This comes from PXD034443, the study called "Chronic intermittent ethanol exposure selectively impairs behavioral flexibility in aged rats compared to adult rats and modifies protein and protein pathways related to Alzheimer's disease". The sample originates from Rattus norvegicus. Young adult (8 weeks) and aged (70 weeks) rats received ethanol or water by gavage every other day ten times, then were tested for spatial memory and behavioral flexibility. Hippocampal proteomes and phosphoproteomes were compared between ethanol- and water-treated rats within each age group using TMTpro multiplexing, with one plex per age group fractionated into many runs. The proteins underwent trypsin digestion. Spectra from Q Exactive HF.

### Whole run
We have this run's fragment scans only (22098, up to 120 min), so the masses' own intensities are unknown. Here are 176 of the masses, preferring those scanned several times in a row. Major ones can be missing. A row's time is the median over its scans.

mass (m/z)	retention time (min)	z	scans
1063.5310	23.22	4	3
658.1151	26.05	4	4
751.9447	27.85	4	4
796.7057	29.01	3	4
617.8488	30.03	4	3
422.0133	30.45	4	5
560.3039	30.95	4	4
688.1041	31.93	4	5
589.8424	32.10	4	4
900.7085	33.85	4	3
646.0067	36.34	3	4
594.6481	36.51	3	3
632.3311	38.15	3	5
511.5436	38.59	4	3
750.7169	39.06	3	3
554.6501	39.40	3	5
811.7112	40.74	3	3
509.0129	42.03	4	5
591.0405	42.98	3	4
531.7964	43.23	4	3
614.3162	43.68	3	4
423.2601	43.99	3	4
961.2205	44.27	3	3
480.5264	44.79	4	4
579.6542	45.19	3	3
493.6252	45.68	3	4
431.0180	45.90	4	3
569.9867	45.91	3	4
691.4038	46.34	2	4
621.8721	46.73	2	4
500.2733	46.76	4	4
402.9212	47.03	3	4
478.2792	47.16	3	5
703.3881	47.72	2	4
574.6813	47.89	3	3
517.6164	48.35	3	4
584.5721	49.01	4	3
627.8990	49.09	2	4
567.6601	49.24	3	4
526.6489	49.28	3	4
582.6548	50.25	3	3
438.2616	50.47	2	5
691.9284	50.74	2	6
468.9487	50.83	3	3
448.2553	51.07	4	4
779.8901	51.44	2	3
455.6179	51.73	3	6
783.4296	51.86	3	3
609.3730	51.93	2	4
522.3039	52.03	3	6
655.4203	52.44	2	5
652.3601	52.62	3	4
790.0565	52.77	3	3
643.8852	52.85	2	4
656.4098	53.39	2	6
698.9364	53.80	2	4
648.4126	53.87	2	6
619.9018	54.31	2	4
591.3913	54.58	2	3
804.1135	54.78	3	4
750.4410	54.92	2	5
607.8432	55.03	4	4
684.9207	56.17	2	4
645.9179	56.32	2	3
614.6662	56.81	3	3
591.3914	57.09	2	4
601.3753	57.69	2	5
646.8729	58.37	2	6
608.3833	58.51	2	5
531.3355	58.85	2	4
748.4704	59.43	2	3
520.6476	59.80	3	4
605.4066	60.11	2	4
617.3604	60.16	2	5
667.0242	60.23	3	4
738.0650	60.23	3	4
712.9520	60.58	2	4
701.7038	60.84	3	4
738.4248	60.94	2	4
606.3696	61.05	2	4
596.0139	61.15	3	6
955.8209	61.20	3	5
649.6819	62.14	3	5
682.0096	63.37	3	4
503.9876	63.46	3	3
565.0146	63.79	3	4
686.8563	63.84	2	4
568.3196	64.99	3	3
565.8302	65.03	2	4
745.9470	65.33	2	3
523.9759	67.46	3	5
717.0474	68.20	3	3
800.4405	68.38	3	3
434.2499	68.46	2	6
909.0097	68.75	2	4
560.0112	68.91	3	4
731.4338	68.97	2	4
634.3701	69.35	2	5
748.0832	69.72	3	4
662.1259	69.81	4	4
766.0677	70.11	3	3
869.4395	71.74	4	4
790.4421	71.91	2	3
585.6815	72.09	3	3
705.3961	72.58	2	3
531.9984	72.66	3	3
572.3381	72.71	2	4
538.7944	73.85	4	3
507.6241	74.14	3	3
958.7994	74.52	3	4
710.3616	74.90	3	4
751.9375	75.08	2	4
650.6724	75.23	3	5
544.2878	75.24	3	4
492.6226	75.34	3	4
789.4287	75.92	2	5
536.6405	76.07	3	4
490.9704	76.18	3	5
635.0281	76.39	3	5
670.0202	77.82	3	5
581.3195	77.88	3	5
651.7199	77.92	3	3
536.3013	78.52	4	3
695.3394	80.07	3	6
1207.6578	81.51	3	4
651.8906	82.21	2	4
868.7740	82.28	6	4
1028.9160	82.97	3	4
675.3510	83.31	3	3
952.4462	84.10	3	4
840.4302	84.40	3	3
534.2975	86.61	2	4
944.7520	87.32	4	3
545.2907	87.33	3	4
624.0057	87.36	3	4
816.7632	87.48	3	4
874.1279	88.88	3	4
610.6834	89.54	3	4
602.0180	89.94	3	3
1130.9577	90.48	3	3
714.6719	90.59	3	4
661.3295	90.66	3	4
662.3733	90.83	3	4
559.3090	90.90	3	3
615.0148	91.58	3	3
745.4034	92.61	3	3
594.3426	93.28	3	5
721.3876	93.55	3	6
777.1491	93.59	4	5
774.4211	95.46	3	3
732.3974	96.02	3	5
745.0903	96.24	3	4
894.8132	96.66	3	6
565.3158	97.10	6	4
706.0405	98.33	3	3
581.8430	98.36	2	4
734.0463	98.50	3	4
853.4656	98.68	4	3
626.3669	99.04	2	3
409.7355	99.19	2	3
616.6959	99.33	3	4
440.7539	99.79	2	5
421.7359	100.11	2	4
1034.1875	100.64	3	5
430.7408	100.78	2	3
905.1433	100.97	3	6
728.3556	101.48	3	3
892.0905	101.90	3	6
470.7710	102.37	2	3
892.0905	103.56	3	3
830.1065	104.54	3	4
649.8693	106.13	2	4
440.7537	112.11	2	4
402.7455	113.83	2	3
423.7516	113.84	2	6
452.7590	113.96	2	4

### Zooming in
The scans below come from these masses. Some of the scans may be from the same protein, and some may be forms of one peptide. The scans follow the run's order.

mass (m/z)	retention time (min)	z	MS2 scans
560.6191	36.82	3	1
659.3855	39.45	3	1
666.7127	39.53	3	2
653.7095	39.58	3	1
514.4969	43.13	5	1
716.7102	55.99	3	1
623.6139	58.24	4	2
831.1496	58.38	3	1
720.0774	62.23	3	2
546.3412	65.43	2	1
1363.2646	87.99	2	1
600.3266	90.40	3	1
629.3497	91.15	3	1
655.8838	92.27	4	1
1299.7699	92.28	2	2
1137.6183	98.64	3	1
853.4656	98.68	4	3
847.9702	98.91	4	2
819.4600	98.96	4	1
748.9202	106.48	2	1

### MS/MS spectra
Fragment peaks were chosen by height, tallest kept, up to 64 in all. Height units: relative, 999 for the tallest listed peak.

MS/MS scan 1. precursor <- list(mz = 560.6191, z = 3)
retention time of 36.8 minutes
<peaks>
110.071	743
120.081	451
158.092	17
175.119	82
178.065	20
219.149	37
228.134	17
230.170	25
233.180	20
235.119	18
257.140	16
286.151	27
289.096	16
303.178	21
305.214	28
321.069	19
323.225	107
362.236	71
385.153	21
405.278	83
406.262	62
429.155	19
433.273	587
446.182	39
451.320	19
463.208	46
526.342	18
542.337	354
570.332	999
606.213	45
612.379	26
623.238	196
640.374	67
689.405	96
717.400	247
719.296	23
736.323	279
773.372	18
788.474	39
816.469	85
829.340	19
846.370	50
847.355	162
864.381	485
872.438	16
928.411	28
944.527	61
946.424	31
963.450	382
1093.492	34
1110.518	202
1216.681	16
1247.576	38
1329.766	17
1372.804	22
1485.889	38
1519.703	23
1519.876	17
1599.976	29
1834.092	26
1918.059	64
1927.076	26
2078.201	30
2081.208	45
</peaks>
Shortlist: {"(tmtpro)-GAHFVQLC(cam)C(cam)QR": "very strong, 99%"}
Peak identities: 175.119: y1, 303.178: y2, 463.208: y3, 623.238: y4, 736.323: y5, 864.381: y6, 963.450: y7, 1110.518: y8, 1247.576: y9, 362.236: b1, 433.273: b2, 570.332: b3, 717.400: b4, 816.469: b5, 944.527: b6, 158.092: y1-NH3, 286.151: y2-NH3, 446.182: y3-NH3, 606.213: y4-NH3, 719.296: y5-NH3, 847.355: y6-NH3, 946.424: y7-NH3, 1093.492: y8-NH3, 405.278: a2, 542.337: a3, 689.405: a4, 788.474: a5, 228.134: internal-VQ, 289.096: internal-C(cam)Q, 321.069: internal-C(cam)C(cam), 110.071: immonium H, 120.081: immonium F, 305.214: intact tag

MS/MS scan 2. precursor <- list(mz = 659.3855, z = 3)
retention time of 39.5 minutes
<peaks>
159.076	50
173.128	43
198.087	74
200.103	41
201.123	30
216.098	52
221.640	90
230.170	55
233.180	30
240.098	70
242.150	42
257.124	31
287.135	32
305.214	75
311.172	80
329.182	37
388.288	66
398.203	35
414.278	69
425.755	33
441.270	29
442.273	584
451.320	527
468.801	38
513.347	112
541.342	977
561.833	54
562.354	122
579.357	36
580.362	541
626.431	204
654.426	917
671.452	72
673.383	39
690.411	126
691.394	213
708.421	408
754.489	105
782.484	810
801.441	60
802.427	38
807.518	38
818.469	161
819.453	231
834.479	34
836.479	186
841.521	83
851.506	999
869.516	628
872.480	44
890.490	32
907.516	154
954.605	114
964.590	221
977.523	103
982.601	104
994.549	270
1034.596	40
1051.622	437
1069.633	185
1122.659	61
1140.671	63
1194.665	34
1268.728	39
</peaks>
Shortlist: {"(tmtpro)-HVIQSISAQQEK(tmtpro)": "very strong, 99%"}
Peak identities: 451.320: y1, 580.362: y2, 708.421: y3, 836.479: y4, 907.516: y5, 994.549: y6, 1194.665: y8, 442.273: b1, 221.640: b1^2, 541.342: b2, 654.426: b3, 782.484: b4, 869.516: b5, 982.601: b6, 1069.633: b7, 1140.671: b8, 1268.728: b9, 562.354: y2-H2O, 690.411: y3-H2O, 691.394: y3-NH3, 818.469: y4-H2O, 819.453: y4-NH3, 890.490: y5-NH3, 977.523: y6-NH3, 851.506: b5-H2O, 964.590: b6-H2O, 1051.622: b7-H2O, 1122.659: b8-H2O, 561.833: b8-H2O^2, 414.278: a1, 513.347: a2, 626.431: a3, 754.489: a4, 841.521: a5, 954.605: a6, 159.076: internal-SA, 173.128: internal-SI-CO, 198.087: internal-QS-H2O, 200.103: internal-AQ, 201.123: internal-SI, 216.098: internal-QS, 242.150: internal-IQ, 257.124: internal-QQ, 287.135: internal-SAQ, 311.172: internal-IQS-H2O, 329.182: internal-IQS, 305.214: intact tag

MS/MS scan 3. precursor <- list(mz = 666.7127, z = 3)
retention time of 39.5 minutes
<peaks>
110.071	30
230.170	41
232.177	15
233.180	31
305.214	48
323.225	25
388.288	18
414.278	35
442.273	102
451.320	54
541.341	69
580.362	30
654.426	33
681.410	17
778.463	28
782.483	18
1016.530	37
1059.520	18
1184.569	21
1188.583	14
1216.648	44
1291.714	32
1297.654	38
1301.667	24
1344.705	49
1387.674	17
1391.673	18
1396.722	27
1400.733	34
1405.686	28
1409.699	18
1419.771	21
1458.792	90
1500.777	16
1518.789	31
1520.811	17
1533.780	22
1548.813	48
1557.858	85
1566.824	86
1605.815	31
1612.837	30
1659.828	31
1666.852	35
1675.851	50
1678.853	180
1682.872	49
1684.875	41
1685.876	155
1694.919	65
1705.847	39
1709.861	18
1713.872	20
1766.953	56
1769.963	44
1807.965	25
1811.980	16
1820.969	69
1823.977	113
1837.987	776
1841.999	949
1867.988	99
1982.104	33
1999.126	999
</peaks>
Shortlist: {"(tmtpro)-HVIQSISAQQEK(tmtpro) with a sodium ion in place of a proton (+21.982 Da); the site is not settled": "weak, 40%"}
Peak identities: 451.320: y1, 1016.530: y6, 1216.648: y8, 1344.705: y9, 442.273: b1, 541.341: b2, 654.426: b3, 782.483: b4, 414.278: a1, 110.071: immonium H, 305.214: intact tag

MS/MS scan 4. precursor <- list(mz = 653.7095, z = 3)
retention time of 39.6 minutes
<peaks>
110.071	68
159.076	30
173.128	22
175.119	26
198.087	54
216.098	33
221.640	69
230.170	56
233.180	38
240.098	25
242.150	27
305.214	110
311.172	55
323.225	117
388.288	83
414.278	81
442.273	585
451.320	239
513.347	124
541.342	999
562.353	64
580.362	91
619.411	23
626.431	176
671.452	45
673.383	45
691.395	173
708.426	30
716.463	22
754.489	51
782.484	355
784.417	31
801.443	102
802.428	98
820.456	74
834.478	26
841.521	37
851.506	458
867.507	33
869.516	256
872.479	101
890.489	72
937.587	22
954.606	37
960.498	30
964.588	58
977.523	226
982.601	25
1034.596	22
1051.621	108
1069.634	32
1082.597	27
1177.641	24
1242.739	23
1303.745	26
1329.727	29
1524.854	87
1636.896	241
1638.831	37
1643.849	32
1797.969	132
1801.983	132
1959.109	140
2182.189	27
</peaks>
Shortlist: {"(tmtpro)-HVIQSISAQQ(-nh3)EK(tmtpro)": "weak, 45%", "(tmtpro)-HVIQSISAQ(-nh3)QEK(tmtpro)": "very weak, 30%"}
Peak identities under the best match: 451.320: y1, 580.362: y2, 691.395: y3, 890.489: y5, 977.523: y6, 1177.641: y8, 442.273: b1, 221.640: b1^2, 541.342: b2, 782.484: b4, 869.516: b5, 982.601: b6, 1069.634: b7, 562.353: y2-H2O, 673.383: y3-H2O, 801.443: y4-H2O, 802.428: y4-NH3, 872.479: y5-H2O, 960.498: y6-NH3, 851.506: b5-H2O, 964.588: b6-H2O, 1051.621: b7-H2O, 414.278: a1, 513.347: a2, 626.431: a3, 754.489: a4, 841.521: a5, 954.606: a6, 1959.109: parent, 159.076: internal-SA, 198.087: internal-QS-H2O, 216.098: internal-QS, 240.098: internal-QQ(-nh3), 242.150: internal-IQ, 110.071: immonium H, 305.214: intact tag

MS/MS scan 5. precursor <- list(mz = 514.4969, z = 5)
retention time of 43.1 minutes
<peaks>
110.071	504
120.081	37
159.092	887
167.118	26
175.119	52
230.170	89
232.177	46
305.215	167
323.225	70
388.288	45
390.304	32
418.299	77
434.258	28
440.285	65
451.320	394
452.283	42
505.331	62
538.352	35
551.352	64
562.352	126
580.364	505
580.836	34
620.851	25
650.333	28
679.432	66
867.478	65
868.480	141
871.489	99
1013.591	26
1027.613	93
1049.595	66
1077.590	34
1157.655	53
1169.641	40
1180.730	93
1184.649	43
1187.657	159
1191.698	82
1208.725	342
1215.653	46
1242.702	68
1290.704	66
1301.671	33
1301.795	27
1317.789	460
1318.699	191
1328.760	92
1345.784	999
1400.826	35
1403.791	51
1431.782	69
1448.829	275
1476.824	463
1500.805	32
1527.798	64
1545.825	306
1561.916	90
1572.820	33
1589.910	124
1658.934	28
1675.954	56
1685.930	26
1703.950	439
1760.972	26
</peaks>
Shortlist: {"(tmtpro)-RK(tmtpro)EGEHMINWVEK(tmtpro)": "very strong, 99%"}
Peak identities: 451.320: y1, 580.364: y2, 679.432: y3, 1208.725: b5, 1345.784: b6, 1476.824: b7, 1589.910: b8, 1703.950: b9, 562.352: y2-H2O, 1191.698: b5-NH3, 1328.760: b6-NH3, 1685.930: b9-H2O, 1180.730: a5, 1317.789: a6, 1448.829: a7, 1561.916: a8, 1675.954: a9, 110.071: immonium H, 159.092: immonium W, 305.215: intact tag

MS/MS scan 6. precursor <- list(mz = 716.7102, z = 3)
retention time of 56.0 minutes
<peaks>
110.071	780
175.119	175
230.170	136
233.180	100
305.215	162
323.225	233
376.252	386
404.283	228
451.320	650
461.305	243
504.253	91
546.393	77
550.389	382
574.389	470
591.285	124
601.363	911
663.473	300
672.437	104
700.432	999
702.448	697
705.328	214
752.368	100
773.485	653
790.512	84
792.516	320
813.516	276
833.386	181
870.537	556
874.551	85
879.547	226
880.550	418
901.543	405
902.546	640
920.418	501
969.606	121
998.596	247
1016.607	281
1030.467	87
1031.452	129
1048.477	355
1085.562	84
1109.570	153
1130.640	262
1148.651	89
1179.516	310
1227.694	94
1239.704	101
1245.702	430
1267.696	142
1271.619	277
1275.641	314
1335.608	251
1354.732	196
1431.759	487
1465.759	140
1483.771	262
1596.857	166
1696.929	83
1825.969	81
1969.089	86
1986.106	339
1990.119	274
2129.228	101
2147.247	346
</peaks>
Shortlist: {"(tmtpro)-APQVIGVMQSQNSSAGNR": "very strong, 99%"}
Peak identities: 175.119: y1, 504.253: y5, 591.285: y6, 705.328: y7, 833.386: y8, 920.418: y9, 1048.477: y10, 1179.516: y11, 1335.608: y13, 376.252: b1, 601.363: b3, 700.432: b4, 813.516: b5, 870.537: b6, 969.606: b7, 1030.467: y10-H2O, 1031.452: y10-NH3, 672.437: a4, 305.215: intact tag
Probably mixed in: (tmtpro)-VGLQAQPMHSELVK(tmtpro) (3+), giving 451.320: y1, 461.305: b2, 550.389: y2, 574.389: b3, 663.473: y3, 702.448: b4, 773.485: b5, 792.516: y4, 879.547: y5, 901.543: b6, 998.596: b7, 1016.607: y6

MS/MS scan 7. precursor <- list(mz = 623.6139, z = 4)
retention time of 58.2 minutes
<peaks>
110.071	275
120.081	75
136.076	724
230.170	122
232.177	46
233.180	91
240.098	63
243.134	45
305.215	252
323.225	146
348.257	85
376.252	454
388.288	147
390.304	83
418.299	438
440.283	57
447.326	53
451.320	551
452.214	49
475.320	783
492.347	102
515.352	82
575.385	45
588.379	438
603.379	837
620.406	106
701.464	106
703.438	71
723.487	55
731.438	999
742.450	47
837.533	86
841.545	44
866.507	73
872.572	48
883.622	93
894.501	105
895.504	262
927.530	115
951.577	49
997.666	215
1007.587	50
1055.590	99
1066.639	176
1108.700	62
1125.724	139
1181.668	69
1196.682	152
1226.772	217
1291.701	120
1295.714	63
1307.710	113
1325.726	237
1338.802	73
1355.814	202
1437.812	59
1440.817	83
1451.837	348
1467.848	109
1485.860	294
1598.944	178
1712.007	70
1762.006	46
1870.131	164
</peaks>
Shortlist: {"(tmtpro)-AVQQYLEETQNK(tmtpro)K(tmtpro)": "very strong, 99%"}
Peak identities: 451.320: y1, 883.622: y2, 997.666: y3, 1125.724: y4, 1226.772: y5, 1355.814: y6, 376.252: b1, 475.320: b2, 603.379: b3, 731.438: b4, 894.501: b5, 1007.587: b6, 1108.700: y4-NH3, 348.257: a1, 447.326: a2, 575.385: a3, 703.438: a4, 866.507: a5, 243.134: internal-LE, 136.076: immonium Y, 305.215: intact tag

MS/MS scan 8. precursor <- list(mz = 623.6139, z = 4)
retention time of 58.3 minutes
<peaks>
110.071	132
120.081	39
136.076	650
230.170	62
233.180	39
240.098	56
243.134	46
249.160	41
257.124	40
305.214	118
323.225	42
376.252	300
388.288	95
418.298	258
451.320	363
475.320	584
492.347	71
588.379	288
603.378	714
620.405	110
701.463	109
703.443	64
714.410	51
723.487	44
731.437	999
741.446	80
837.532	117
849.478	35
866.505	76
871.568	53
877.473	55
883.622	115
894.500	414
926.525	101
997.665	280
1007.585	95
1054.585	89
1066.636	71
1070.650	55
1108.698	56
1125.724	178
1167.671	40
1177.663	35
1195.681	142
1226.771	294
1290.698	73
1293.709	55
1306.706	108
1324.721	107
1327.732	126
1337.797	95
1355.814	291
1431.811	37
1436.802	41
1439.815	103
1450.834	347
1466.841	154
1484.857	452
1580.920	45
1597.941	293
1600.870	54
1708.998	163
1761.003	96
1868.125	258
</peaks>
Same precursor as scan 7 and at about the same time. The peaks in common include that scan's b5, b6, y1, y2, y3, y4, y5 and y6.
Shortlist: {"(tmtpro)-AVQQYLEETQNK(tmtpro)K(tmtpro)": "very strong, 99%"}
Peak identities: 451.320: y1, 883.622: y2, 997.665: y3, 1125.724: y4, 1226.771: y5, 1355.814: y6, 1484.857: y7, 1597.941: y8, 1761.003: y9, 376.252: b1, 475.320: b2, 603.378: b3, 731.437: b4, 894.500: b5, 1007.585: b6, 1108.698: y4-NH3, 1337.797: y6-H2O, 1466.841: y7-H2O, 1580.920: y8-NH3, 714.410: b4-NH3, 877.473: b5-NH3, 703.443: a4, 866.505: a5, 243.134: internal-LE, 257.124: internal-QQ, 136.076: immonium Y, 305.214: intact tag
Probably mixed in: (tmtpro)-LPPEQGAGLLHK(tmtpro) (3+), giving 588.379: y2, 701.463: y3, 741.446: b4, 871.568: y5, 926.525: b6, 1054.585: b8, 1167.671: b9, 1450.834: y11

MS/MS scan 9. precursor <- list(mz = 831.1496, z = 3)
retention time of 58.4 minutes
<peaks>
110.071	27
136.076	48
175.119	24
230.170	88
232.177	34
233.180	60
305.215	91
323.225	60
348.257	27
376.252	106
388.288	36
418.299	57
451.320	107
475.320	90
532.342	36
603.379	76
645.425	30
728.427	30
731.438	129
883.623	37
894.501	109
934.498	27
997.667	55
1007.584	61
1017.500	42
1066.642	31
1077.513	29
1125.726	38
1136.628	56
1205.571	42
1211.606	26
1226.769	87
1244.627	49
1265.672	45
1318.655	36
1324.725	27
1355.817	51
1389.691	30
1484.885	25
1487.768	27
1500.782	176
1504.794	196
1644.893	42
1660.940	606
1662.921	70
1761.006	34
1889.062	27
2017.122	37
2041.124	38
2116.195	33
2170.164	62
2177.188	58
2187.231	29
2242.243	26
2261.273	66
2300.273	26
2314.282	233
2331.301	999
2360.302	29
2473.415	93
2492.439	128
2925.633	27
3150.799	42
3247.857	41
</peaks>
The same neutral mass as scan 7, at another charge and at about the same time. Recurring here: scan 7's b5, b6, y1, y2, y3, y4, y5 and y6.
Shortlist: {"(tmtpro)-AVQQYLEETQNK(tmtpro)K(tmtpro)": "very strong, 99%"}
Peak identities: 451.320: y1, 883.623: y2, 997.667: y3, 1125.726: y4, 1226.769: y5, 1355.817: y6, 1761.006: y9, 1889.062: y10, 2017.122: y11, 2116.195: y12, 376.252: b1, 475.320: b2, 603.379: b3, 731.438: b4, 894.501: b5, 1007.584: b6, 1136.628: b7, 1265.672: b8, 2041.124: b12, 348.257: a1, 136.076: immonium Y, 305.215: intact tag

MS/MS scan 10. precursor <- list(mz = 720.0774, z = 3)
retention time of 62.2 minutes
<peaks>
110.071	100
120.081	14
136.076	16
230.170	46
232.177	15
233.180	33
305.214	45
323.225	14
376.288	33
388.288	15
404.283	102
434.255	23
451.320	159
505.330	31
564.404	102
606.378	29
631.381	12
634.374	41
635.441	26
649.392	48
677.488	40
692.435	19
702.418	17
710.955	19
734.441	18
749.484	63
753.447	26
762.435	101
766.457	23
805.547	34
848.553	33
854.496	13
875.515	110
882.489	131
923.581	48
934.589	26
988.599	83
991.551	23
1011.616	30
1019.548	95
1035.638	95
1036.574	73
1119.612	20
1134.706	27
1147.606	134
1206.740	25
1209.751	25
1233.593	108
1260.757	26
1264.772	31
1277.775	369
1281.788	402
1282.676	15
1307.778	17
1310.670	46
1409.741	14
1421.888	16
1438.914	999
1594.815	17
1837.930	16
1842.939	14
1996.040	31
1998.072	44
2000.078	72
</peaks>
Shortlist: {"(tmtpro)-VTTFEHQYVNAIK(tmtpro)": "very strong, 99%"}
Peak identities: 451.320: y1, 564.404: y2, 635.441: y3, 749.484: y4, 848.553: y5, 1011.616: y6, 404.283: b1, 505.330: b2, 606.378: b3, 753.447: b4, 882.489: b5, 1019.548: b6, 1147.606: b7, 1310.670: b8, 1409.741: b9, 1594.815: b11, 376.288: a1, 854.496: a5, 991.551: a6, 1119.612: a7, 1282.676: a8, 110.071: immonium H, 120.081: immonium F, 136.076: immonium Y, 305.214: intact tag

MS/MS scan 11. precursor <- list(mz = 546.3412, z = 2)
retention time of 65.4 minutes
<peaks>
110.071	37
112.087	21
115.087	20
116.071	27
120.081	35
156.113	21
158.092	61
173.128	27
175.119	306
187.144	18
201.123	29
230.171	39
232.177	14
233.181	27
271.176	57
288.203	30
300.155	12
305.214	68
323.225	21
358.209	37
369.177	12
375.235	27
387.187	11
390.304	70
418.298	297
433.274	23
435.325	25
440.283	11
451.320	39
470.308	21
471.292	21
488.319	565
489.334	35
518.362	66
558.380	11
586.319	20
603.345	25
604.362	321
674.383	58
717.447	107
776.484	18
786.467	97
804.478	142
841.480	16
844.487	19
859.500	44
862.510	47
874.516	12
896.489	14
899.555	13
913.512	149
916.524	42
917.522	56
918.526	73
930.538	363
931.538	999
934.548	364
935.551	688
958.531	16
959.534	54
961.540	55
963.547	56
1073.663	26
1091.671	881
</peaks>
Shortlist: {"(tmtpro)-LADLSLR": "very strong, 99%"}
Peak identities: 175.119: y1, 288.203: y2, 375.235: y3, 488.319: y4, 603.345: y5, 674.383: y6, 418.298: b1, 489.334: b2, 604.362: b3, 717.447: b4, 804.478: b5, 158.092: y1-NH3, 271.176: y2-NH3, 358.209: y3-NH3, 470.308: y4-H2O, 471.292: y4-NH3, 586.319: y5-NH3, 786.467: b5-H2O, 899.555: b6-H2O, 390.304: a1, 776.484: a5, 1091.671: parent, 300.155: internal-ADL, 387.187: internal-ADLS, 112.087: immonium R-NH3, 305.214: intact tag

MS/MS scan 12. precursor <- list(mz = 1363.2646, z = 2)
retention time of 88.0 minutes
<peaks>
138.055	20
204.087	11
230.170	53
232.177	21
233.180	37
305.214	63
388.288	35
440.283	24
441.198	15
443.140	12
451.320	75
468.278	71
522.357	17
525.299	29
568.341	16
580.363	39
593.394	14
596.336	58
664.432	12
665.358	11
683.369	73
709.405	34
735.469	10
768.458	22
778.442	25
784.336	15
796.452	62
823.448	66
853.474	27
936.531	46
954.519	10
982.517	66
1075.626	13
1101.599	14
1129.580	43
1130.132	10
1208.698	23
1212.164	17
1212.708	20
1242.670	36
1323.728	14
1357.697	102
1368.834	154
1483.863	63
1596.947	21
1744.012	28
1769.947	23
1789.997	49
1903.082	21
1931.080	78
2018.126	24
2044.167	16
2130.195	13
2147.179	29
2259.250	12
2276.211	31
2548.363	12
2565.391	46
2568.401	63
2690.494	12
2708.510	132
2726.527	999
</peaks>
Shortlist: {"(tmtpro)-YGASIGEFIDK(tmtpro)LNEEK(tmtpro)": "very strong, 99%"}
Peak identities: 451.320: y1, 580.363: y2, 709.405: y3, 823.448: y4, 936.531: y5, 1368.834: y6, 1483.863: y7, 1596.947: y8, 1744.012: y9, 2130.195: y13, 468.278: b1, 525.299: b2, 596.336: b3, 683.369: b4, 796.452: b5, 853.474: b6, 982.517: b7, 1129.580: b8, 1242.670: b9, 1357.697: b10, 1789.997: b11, 1903.082: b12, 665.358: b4-H2O, 778.442: b5-H2O, 440.283: a1, 568.341: a3, 768.458: a5, 954.519: a7, 305.214: intact tag

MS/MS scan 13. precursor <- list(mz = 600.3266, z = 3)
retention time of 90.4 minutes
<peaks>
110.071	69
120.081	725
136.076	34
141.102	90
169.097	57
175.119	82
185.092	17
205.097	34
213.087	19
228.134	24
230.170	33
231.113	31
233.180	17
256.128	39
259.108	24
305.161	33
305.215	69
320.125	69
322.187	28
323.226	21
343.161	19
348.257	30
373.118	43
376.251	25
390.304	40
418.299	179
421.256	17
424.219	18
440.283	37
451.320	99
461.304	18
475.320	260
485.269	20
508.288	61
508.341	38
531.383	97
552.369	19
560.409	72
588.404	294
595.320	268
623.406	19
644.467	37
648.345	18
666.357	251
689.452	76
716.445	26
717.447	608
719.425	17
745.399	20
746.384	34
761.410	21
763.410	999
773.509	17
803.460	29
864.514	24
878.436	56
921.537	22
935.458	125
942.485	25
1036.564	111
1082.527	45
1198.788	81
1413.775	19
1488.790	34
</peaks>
Shortlist: {"(tmtpro)-LGLEFGDPASSVFR": "very strong, 99%"}
Peak identities: 175.119: y1, 322.187: y2, 421.256: y3, 508.288: y4, 595.320: y5, 666.357: y6, 763.410: y7, 878.436: y8, 935.458: y9, 1082.527: y10, 418.299: b1, 475.320: b2, 588.404: b3, 717.447: b4, 864.514: b5, 921.537: b6, 1036.564: b7, 305.161: y2-NH3, 648.345: y6-H2O, 745.399: y7-H2O, 746.384: y7-NH3, 390.304: a1, 560.409: a3, 689.452: a4, 141.102: internal-PA-CO, 169.097: internal-PA, 185.092: internal-DP-CO, 205.097: internal-FG, 213.087: internal-DP, 256.128: internal-PAS, 320.125: internal-FGD, 343.161: internal-PASS, 120.081: immonium F, 305.215: intact tag

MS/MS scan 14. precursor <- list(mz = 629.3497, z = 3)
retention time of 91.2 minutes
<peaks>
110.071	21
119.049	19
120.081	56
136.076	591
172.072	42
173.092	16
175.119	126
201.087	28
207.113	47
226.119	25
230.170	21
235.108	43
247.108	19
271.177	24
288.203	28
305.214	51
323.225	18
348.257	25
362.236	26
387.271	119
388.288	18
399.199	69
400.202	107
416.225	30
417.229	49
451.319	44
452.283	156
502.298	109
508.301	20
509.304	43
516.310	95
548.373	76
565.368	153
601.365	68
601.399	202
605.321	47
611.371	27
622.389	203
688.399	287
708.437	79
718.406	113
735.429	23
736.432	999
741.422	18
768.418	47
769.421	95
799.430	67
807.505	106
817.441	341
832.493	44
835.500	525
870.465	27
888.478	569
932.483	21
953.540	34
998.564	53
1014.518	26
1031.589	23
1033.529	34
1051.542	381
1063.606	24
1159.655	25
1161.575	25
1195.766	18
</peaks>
Shortlist: {"(tmtpro)-FLGNVYAESVDVIR": "weak, 50%", "(tmtpro)-FLGNVYAESVDVLR": "weak, 50%"}
Peak identities under the best match: 175.119: y1, 288.203: y2, 387.271: y3, 502.298: y4, 601.365: y5, 688.399: y6, 817.441: y7, 888.478: y8, 1051.542: y9, 452.283: b1, 565.368: b2, 622.389: b3, 736.432: b4, 835.500: b5, 998.564: b6, 271.177: y2-NH3, 799.430: y7-H2O, 870.465: y8-H2O, 1033.529: y9-H2O, 708.437: a4, 807.505: a5, 172.072: internal-GN, 173.092: internal-AE-CO, 201.087: internal-AE, 207.113: internal-YA-CO, 235.108: internal-YA, 120.081: immonium F, 136.076: immonium Y, 305.214: intact tag

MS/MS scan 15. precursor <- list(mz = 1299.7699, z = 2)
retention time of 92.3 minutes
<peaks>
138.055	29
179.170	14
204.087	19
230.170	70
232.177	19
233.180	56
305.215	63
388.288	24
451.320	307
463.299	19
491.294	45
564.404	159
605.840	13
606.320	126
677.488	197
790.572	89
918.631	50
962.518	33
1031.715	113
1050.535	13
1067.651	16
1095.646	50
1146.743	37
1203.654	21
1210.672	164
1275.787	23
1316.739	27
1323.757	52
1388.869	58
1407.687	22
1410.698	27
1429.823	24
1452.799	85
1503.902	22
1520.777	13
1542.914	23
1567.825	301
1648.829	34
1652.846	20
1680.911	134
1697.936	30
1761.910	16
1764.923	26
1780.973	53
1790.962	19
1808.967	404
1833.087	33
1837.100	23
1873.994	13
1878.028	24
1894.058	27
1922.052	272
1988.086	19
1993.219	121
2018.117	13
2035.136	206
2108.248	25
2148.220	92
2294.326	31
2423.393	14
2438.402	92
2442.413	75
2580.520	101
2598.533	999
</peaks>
Shortlist: {"(tmtpro)-WDGK(tmtpro)DLEDLQILIK(tmtpro)": "very strong, 99%"}
Peak identities: 451.320: y1, 564.404: y2, 677.488: y3, 790.572: y4, 918.631: y5, 1031.715: y6, 1146.743: y7, 1275.787: y8, 1388.869: y9, 1503.902: y10, 1993.219: y12, 2108.248: y13, 491.294: b1, 606.320: b2, 1095.646: b4, 1210.672: b5, 1323.757: b6, 1452.799: b7, 1567.825: b8, 1680.911: b9, 1808.967: b10, 1922.052: b11, 2035.136: b12, 2148.220: b13, 1790.962: b10-H2O, 2018.117: b12-NH3, 463.299: a1, 1067.651: a4, 1780.973: a10, 1894.058: a11, 2598.533: parent, 305.215: intact tag

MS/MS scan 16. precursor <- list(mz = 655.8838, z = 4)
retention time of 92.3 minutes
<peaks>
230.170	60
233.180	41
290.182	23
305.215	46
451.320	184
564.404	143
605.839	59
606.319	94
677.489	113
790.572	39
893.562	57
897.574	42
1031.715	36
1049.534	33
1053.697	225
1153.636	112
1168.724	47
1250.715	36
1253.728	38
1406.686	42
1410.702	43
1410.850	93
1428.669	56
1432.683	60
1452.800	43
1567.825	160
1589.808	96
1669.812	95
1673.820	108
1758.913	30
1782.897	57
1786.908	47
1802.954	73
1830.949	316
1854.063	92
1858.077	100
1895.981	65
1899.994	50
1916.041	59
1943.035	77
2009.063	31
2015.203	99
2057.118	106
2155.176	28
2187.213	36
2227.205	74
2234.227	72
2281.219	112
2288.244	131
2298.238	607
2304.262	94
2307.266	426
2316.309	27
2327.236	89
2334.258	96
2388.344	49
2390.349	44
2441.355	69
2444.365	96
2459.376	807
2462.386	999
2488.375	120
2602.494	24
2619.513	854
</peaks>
Against scan 15, the neutral mass is about 21.98 Da heavier. Recurring here: that scan's b2, b7, y1, y2, y3, y4 and y6. Shifted by that mass: that scan's b8 to 1589.808, b10 to 1830.949, b12 to 2057.118, y7 to 1168.724, y9 to 1410.850.
Shortlist: {"(tmtpro)-WDGK(tmtpro)DLEDLQILIK(tmtpro) + a sodium ion in place of a proton (+21.982 Da) (site open)": "strong, 90%"}
Peak identities: 451.320: y1, 564.404: y2, 677.489: y3, 790.572: y4, 1031.715: y6, 1168.724: y7, 1410.850: y9, 2015.203: y12, 606.319: b2, 605.839: b5^2, 1452.800: b7, 1589.808: b8, 1830.949: b10, 2057.118: b12, 1802.954: a10, 305.215: intact tag

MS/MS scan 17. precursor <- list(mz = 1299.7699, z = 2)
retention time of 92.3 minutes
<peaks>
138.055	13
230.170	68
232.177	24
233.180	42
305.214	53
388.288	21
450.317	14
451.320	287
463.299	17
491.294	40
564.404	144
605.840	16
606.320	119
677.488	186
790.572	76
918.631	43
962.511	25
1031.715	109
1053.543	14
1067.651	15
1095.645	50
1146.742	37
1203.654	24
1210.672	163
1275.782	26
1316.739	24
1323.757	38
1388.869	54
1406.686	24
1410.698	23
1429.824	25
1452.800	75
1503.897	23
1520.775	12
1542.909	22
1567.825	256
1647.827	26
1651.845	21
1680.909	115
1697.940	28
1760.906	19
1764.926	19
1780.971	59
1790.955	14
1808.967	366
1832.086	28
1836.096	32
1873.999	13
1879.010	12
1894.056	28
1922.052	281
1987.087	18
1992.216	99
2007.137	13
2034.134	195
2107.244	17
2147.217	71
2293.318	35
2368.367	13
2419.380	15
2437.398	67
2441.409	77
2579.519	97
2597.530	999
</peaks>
The same precursor as scan 15 and at about the same time. Recurring here: scan 15's y3, y4, y5, y6, y7, y8, y9 and y10.
Shortlist: {"(tmtpro)-WDGK(tmtpro)DLEDLQILIK(tmtpro)": "very strong, 99%"}
Peak identities: 451.320: y1, 564.404: y2, 677.488: y3, 790.572: y4, 918.631: y5, 1031.715: y6, 1146.742: y7, 1275.782: y8, 1388.869: y9, 1503.897: y10, 491.294: b1, 606.320: b2, 1095.645: b4, 1210.672: b5, 1323.757: b6, 1452.800: b7, 1567.825: b8, 1680.909: b9, 1808.967: b10, 1922.052: b11, 1790.955: b10-H2O, 463.299: a1, 1067.651: a4, 1780.971: a10, 1894.056: a11, 305.214: intact tag

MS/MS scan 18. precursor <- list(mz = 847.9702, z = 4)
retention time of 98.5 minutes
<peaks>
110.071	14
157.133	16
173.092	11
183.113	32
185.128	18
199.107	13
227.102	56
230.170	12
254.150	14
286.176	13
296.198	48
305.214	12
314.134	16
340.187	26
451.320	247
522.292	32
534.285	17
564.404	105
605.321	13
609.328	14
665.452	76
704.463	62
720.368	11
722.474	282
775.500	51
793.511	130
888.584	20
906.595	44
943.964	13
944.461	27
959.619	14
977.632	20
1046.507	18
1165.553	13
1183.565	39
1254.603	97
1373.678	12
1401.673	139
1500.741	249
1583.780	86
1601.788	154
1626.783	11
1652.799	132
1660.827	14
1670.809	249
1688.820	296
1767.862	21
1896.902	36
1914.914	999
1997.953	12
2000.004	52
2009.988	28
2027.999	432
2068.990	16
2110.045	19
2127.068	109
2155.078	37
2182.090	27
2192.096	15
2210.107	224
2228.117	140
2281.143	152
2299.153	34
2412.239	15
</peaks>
Shortlist: {"(tmtpro)-NDANPETHAFVTSPEIVTALAIAGTLK(tmtpro)": "very strong, 99%"}
Peak identities: 451.320: y1, 564.404: y2, 665.452: y3, 722.474: y4, 793.511: y5, 906.595: y6, 977.632: y7, 534.285: b2, 605.321: b3, 1046.507: b7, 1183.565: b8, 1254.603: b9, 1401.673: b10, 1500.741: b11, 1601.788: b12, 1688.820: b13, 1914.914: b15, 2027.999: b16, 2127.068: b17, 2228.117: b18, 2299.153: b19, 2412.239: b20, 704.463: y4-H2O, 775.500: y5-H2O, 888.584: y6-H2O, 959.619: y7-H2O, 1165.553: b8-H2O, 1583.780: b12-H2O, 1670.809: b13-H2O, 1767.862: b14-H2O, 1896.902: b15-H2O, 2009.988: b16-H2O, 2110.045: b17-NH3, 2210.107: b18-H2O, 2281.143: b19-H2O, 1373.678: a10, 1660.827: a13, 2000.004: a16, 157.133: internal-AL-CO, 173.092: internal-TA, 185.128: internal-AL, 199.107: internal-PE-CO, 227.102: internal-PE, 286.176: internal-TAL, 314.134: internal-SPE, 340.187: internal-PEI, 110.071: immonium H, 305.214: intact tag

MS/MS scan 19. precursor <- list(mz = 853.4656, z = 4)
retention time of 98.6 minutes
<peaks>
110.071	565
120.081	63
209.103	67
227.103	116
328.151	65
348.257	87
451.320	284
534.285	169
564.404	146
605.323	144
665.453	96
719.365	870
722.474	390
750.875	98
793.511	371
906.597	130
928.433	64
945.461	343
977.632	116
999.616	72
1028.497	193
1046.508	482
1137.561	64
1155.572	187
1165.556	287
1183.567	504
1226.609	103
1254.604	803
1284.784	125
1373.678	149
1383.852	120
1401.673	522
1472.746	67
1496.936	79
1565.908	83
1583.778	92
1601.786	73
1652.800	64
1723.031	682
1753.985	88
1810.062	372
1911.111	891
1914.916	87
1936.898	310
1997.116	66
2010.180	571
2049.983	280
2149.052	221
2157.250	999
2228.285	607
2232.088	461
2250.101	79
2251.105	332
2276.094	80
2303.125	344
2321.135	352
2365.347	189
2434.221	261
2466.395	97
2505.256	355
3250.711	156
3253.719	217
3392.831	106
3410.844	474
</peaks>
Against scan 18, this peptide measures about 21.98 Da heavier. Recurring here: scan 18's b12, y1, y2, y3, y4, y5, y6 and y7. Shifted by that mass: that scan's b15 to 1936.898, b16 to 2049.983, b17 to 2149.052, b18 to 2250.101, b19 to 2321.135.
Shortlist: {"(tmtpro)-NDANPETHAFVTSPEIVTALAIAGTLK(tmtpro) with a sodium ion in place of a proton (+21.982 Da) (unlocalised)": "strong, 90%"}
Peak identities: 451.320: y1, 564.404: y2, 665.453: y3, 722.474: y4, 793.511: y5, 906.597: y6, 977.632: y7, 1723.031: y14, 1810.062: y15, 1911.111: y16, 2010.180: y17, 2157.250: y18, 2228.285: y19, 2365.347: y20, 2466.395: y21, 534.285: b2, 605.323: b3, 719.365: b4, 945.461: b6, 1046.508: b7, 1183.567: b8, 1254.604: b9, 1401.673: b10, 750.875: b11^2, 1601.786: b12, 1936.898: b15, 2049.983: b16, 2149.052: b17, 2250.101: b18, 2321.135: b19, 2434.221: b20, 2505.256: b21, 928.433: b6-NH3, 1028.497: b7-H2O, 1165.556: b8-H2O, 1583.778: b12-H2O, 2232.088: b18-H2O, 2303.125: b19-H2O, 1155.572: a8, 1226.609: a9, 1373.678: a10, 3410.844: parent, 209.103: internal-HA, 227.103: internal-PE, 328.151: internal-PET, 110.071: immonium H, 120.081: immonium F

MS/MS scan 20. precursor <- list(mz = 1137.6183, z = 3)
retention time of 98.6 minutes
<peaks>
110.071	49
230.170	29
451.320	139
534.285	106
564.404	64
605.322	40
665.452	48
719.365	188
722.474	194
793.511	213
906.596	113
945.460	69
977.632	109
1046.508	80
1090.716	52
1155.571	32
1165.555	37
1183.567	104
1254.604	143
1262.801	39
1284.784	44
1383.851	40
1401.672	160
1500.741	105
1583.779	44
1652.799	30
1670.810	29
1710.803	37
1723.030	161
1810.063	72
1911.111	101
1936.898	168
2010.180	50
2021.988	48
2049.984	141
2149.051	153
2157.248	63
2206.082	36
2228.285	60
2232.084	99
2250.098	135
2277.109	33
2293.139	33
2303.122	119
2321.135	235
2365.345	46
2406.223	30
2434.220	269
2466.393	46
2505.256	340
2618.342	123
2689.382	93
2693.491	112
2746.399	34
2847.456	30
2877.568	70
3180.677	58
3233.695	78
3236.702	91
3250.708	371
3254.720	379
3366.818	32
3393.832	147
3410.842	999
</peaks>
Same neutral mass as scan 19, in a different charge state and at about the same time. Recurring here: scan 19's y14, y15, y16, y17, y18, y19, y20 and y21.
Shortlist: {"(tmtpro)-NDANPETHAFVTSPEIVTALAIAGTLK(tmtpro) + a sodium ion in place of a proton (+21.982 Da) (site open)": "strong, 90%"}
Peak identities: 451.320: y1, 564.404: y2, 665.452: y3, 722.474: y4, 793.511: y5, 906.596: y6, 977.632: y7, 1090.716: y8, 1262.801: y10, 1723.030: y14, 1810.063: y15, 1911.111: y16, 2010.180: y17, 2157.248: y18, 2228.285: y19, 2365.345: y20, 2466.393: y21, 2877.568: y25, 534.285: b2, 605.322: b3, 719.365: b4, 945.460: b6, 1046.508: b7, 1183.567: b8, 1254.604: b9, 1401.672: b10, 1500.741: b11, 1936.898: b15, 2049.984: b16, 2149.051: b17, 2250.098: b18, 2321.135: b19, 2434.220: b20, 2505.256: b21, 2618.342: b22, 2689.382: b23, 2746.399: b24, 2847.456: b25, 1165.555: b8-H2O, 1583.779: b12-H2O, 1670.810: b13-H2O, 2232.084: b18-H2O, 2303.122: b19-H2O, 1155.571: a8, 2021.988: a16, 2293.139: a19, 2406.223: a20, 3410.842: parent, 110.071: immonium H

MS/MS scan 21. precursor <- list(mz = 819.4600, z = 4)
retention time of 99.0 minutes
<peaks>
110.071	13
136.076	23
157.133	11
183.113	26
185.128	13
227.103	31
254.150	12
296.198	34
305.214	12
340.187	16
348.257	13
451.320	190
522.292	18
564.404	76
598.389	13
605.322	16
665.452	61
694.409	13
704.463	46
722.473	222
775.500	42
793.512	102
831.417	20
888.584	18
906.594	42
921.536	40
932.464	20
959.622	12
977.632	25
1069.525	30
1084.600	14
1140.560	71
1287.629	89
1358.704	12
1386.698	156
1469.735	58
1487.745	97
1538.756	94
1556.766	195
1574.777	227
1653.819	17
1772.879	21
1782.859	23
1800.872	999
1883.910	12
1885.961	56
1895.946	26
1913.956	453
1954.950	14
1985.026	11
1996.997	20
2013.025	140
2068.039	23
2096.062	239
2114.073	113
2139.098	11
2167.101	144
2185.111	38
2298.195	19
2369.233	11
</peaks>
Against scan 18, the neutral mass is about 114.04 Da lighter. Recurring here: scan 18's y1, y2, y3, y4, y5, y6 and y7. Moved by the same mass: scan 18's b7 to 932.464 (b6 here), b8 to 1069.525 (b7 here), b9 to 1140.560 (b8 here), b10 to 1287.629 (b9 here), b11 to 1386.698 (b10 here).
Shortlist: {"(tmtpro)-DANPETHAFVTSPEIVTALAIAGTLK(tmtpro)": "very strong, 99%"}
Peak identities: 451.320: y1, 564.404: y2, 665.452: y3, 722.473: y4, 793.512: y5, 906.594: y6, 977.632: y7, 605.322: b3, 831.417: b5, 932.464: b6, 1069.525: b7, 1140.560: b8, 1287.629: b9, 1386.698: b10, 1487.745: b11, 1574.777: b12, 1800.872: b14, 1913.956: b15, 2013.025: b16, 2114.073: b17, 2185.111: b18, 2298.195: b19, 2369.233: b20, 704.463: y4-H2O, 775.500: y5-H2O, 888.584: y6-H2O, 959.622: y7-H2O, 1469.735: b11-H2O, 1556.766: b12-H2O, 1653.819: b13-H2O, 1782.859: b14-H2O, 1895.946: b15-H2O, 2096.062: b17-H2O, 2167.101: b18-H2O, 1358.704: a10, 1772.879: a14, 1885.961: a15, 1985.026: a16, 157.133: internal-AL-CO, 185.128: internal-AL, 227.103: internal-PE, 340.187: internal-PEI, 110.071: immonium H, 305.214: intact tag

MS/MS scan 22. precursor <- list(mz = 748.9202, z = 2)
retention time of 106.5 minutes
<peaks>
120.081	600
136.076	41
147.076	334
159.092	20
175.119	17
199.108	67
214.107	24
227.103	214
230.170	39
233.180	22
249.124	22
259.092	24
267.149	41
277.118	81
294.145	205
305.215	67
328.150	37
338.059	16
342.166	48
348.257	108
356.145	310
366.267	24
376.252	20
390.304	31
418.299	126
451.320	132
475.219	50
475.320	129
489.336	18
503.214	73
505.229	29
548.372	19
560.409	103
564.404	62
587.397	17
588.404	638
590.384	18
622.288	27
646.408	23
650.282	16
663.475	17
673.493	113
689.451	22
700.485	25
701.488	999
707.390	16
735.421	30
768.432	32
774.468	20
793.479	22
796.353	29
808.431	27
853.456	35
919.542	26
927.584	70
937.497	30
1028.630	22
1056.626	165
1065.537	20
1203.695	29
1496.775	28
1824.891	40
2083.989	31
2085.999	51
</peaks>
Shortlist: {"(tmtpro)-LGLIPEEFFQ": "very strong, 99%"}
Peak identities: 147.076: y1, 294.145: y2, 796.353: y6, 418.299: b1, 475.320: b2, 588.404: b3, 701.488: b4, 927.584: b6, 1056.626: b7, 1203.695: b8, 277.118: y2-NH3, 390.304: a1, 560.409: a3, 673.493: a4, 1028.630: a7, 199.108: internal-PE-CO, 227.103: internal-PE, 259.092: internal-EE, 356.145: internal-PEE, 503.214: internal-PEEF, 650.282: internal-PEEFF, 120.081: immonium F, 305.215: intact tag

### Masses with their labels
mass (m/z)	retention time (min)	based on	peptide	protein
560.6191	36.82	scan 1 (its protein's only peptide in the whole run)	(tmtpro)-GAHFVQLC(cam)C(cam)QR	Mccc2 (rests on one peptide)
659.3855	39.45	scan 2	(tmtpro)-HVIQSISAQQEK(tmtpro)	Atp5pb
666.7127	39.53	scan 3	(tmtpro)-HVIQSISAQQEK(tmtpro), carrying a sodium ion in place of a proton (+21.982 Da) at an undetermined site (only a guess)	Atp5pb, if the peptide is right
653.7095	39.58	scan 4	(tmtpro)-HVIQSISAQQ(-nh3)EK(tmtpro) (only a guess)	Atp5pb, if the peptide is right
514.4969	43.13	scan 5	(tmtpro)-RK(tmtpro)EGEHMINWVEK(tmtpro)	Atp5pb
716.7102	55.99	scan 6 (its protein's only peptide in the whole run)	(tmtpro)-APQVIGVMQSQNSSAGNR	Cpsf4 (rests on one peptide)
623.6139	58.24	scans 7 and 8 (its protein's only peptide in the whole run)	(tmtpro)-AVQQYLEETQNK(tmtpro)K(tmtpro)	Akap7 (rests on one peptide)
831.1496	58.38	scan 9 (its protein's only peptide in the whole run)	(tmtpro)-AVQQYLEETQNK(tmtpro)K(tmtpro)	Akap7 (rests on one peptide)
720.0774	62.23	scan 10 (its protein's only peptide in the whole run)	(tmtpro)-VTTFEHQYVNAIK(tmtpro)	Gna11 (rests on one peptide)
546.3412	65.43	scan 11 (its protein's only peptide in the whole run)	(tmtpro)-LADLSLR	Washc3 (rests on one peptide)
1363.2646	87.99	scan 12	(tmtpro)-YGASIGEFIDK(tmtpro)LNEEK(tmtpro)	Atp5pb
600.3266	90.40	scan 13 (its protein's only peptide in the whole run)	(tmtpro)-LGLEFGDPASSVFR	Pde12 (rests on one peptide)
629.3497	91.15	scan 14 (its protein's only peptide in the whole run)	(tmtpro)-FLGNVYAESVDVIR (I or L uncertain)	Phaf1 (rests on one peptide)
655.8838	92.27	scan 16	(tmtpro)-WDGK(tmtpro)DLEDLQILIK(tmtpro) with a sodium ion in place of a proton (+21.982 Da) (unlocalised)	Aco2
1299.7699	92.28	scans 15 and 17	(tmtpro)-WDGK(tmtpro)DLEDLQILIK(tmtpro)	Aco2
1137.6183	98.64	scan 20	(tmtpro)-NDANPETHAFVTSPEIVTALAIAGTLK(tmtpro) + a sodium ion in place of a proton (+21.982 Da) (site open)	Aco2
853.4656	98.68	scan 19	(tmtpro)-NDANPETHAFVTSPEIVTALAIAGTLK(tmtpro) and a sodium ion in place of a proton (+21.982 Da), position not fixed by the fragments	Aco2
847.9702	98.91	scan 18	(tmtpro)-NDANPETHAFVTSPEIVTALAIAGTLK(tmtpro)	Aco2
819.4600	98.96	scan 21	(tmtpro)-DANPETHAFVTSPEIVTALAIAGTLK(tmtpro)	Aco2
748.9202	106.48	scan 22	(tmtpro)-LGLIPEEFFQ	Atp5pb

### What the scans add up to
- Scans 2, 5, 12 and 22: 4 peptides of ATP synthase peripheral stalk subunit b, mitochondrial (Atp5pb, P19511). These scans cover residues 56-65, 116-131 and 209-233 of its 256 residues. Scans 3 and 4 may belong here too.
- Scans 15, 16, 17, 18, 19, 20 and 21: 3 peptides of Aconitate hydratase, mitochondrial (Aco2, Q9ER34). These scans cover residues 480-506 and 574-587 of its 780 residues.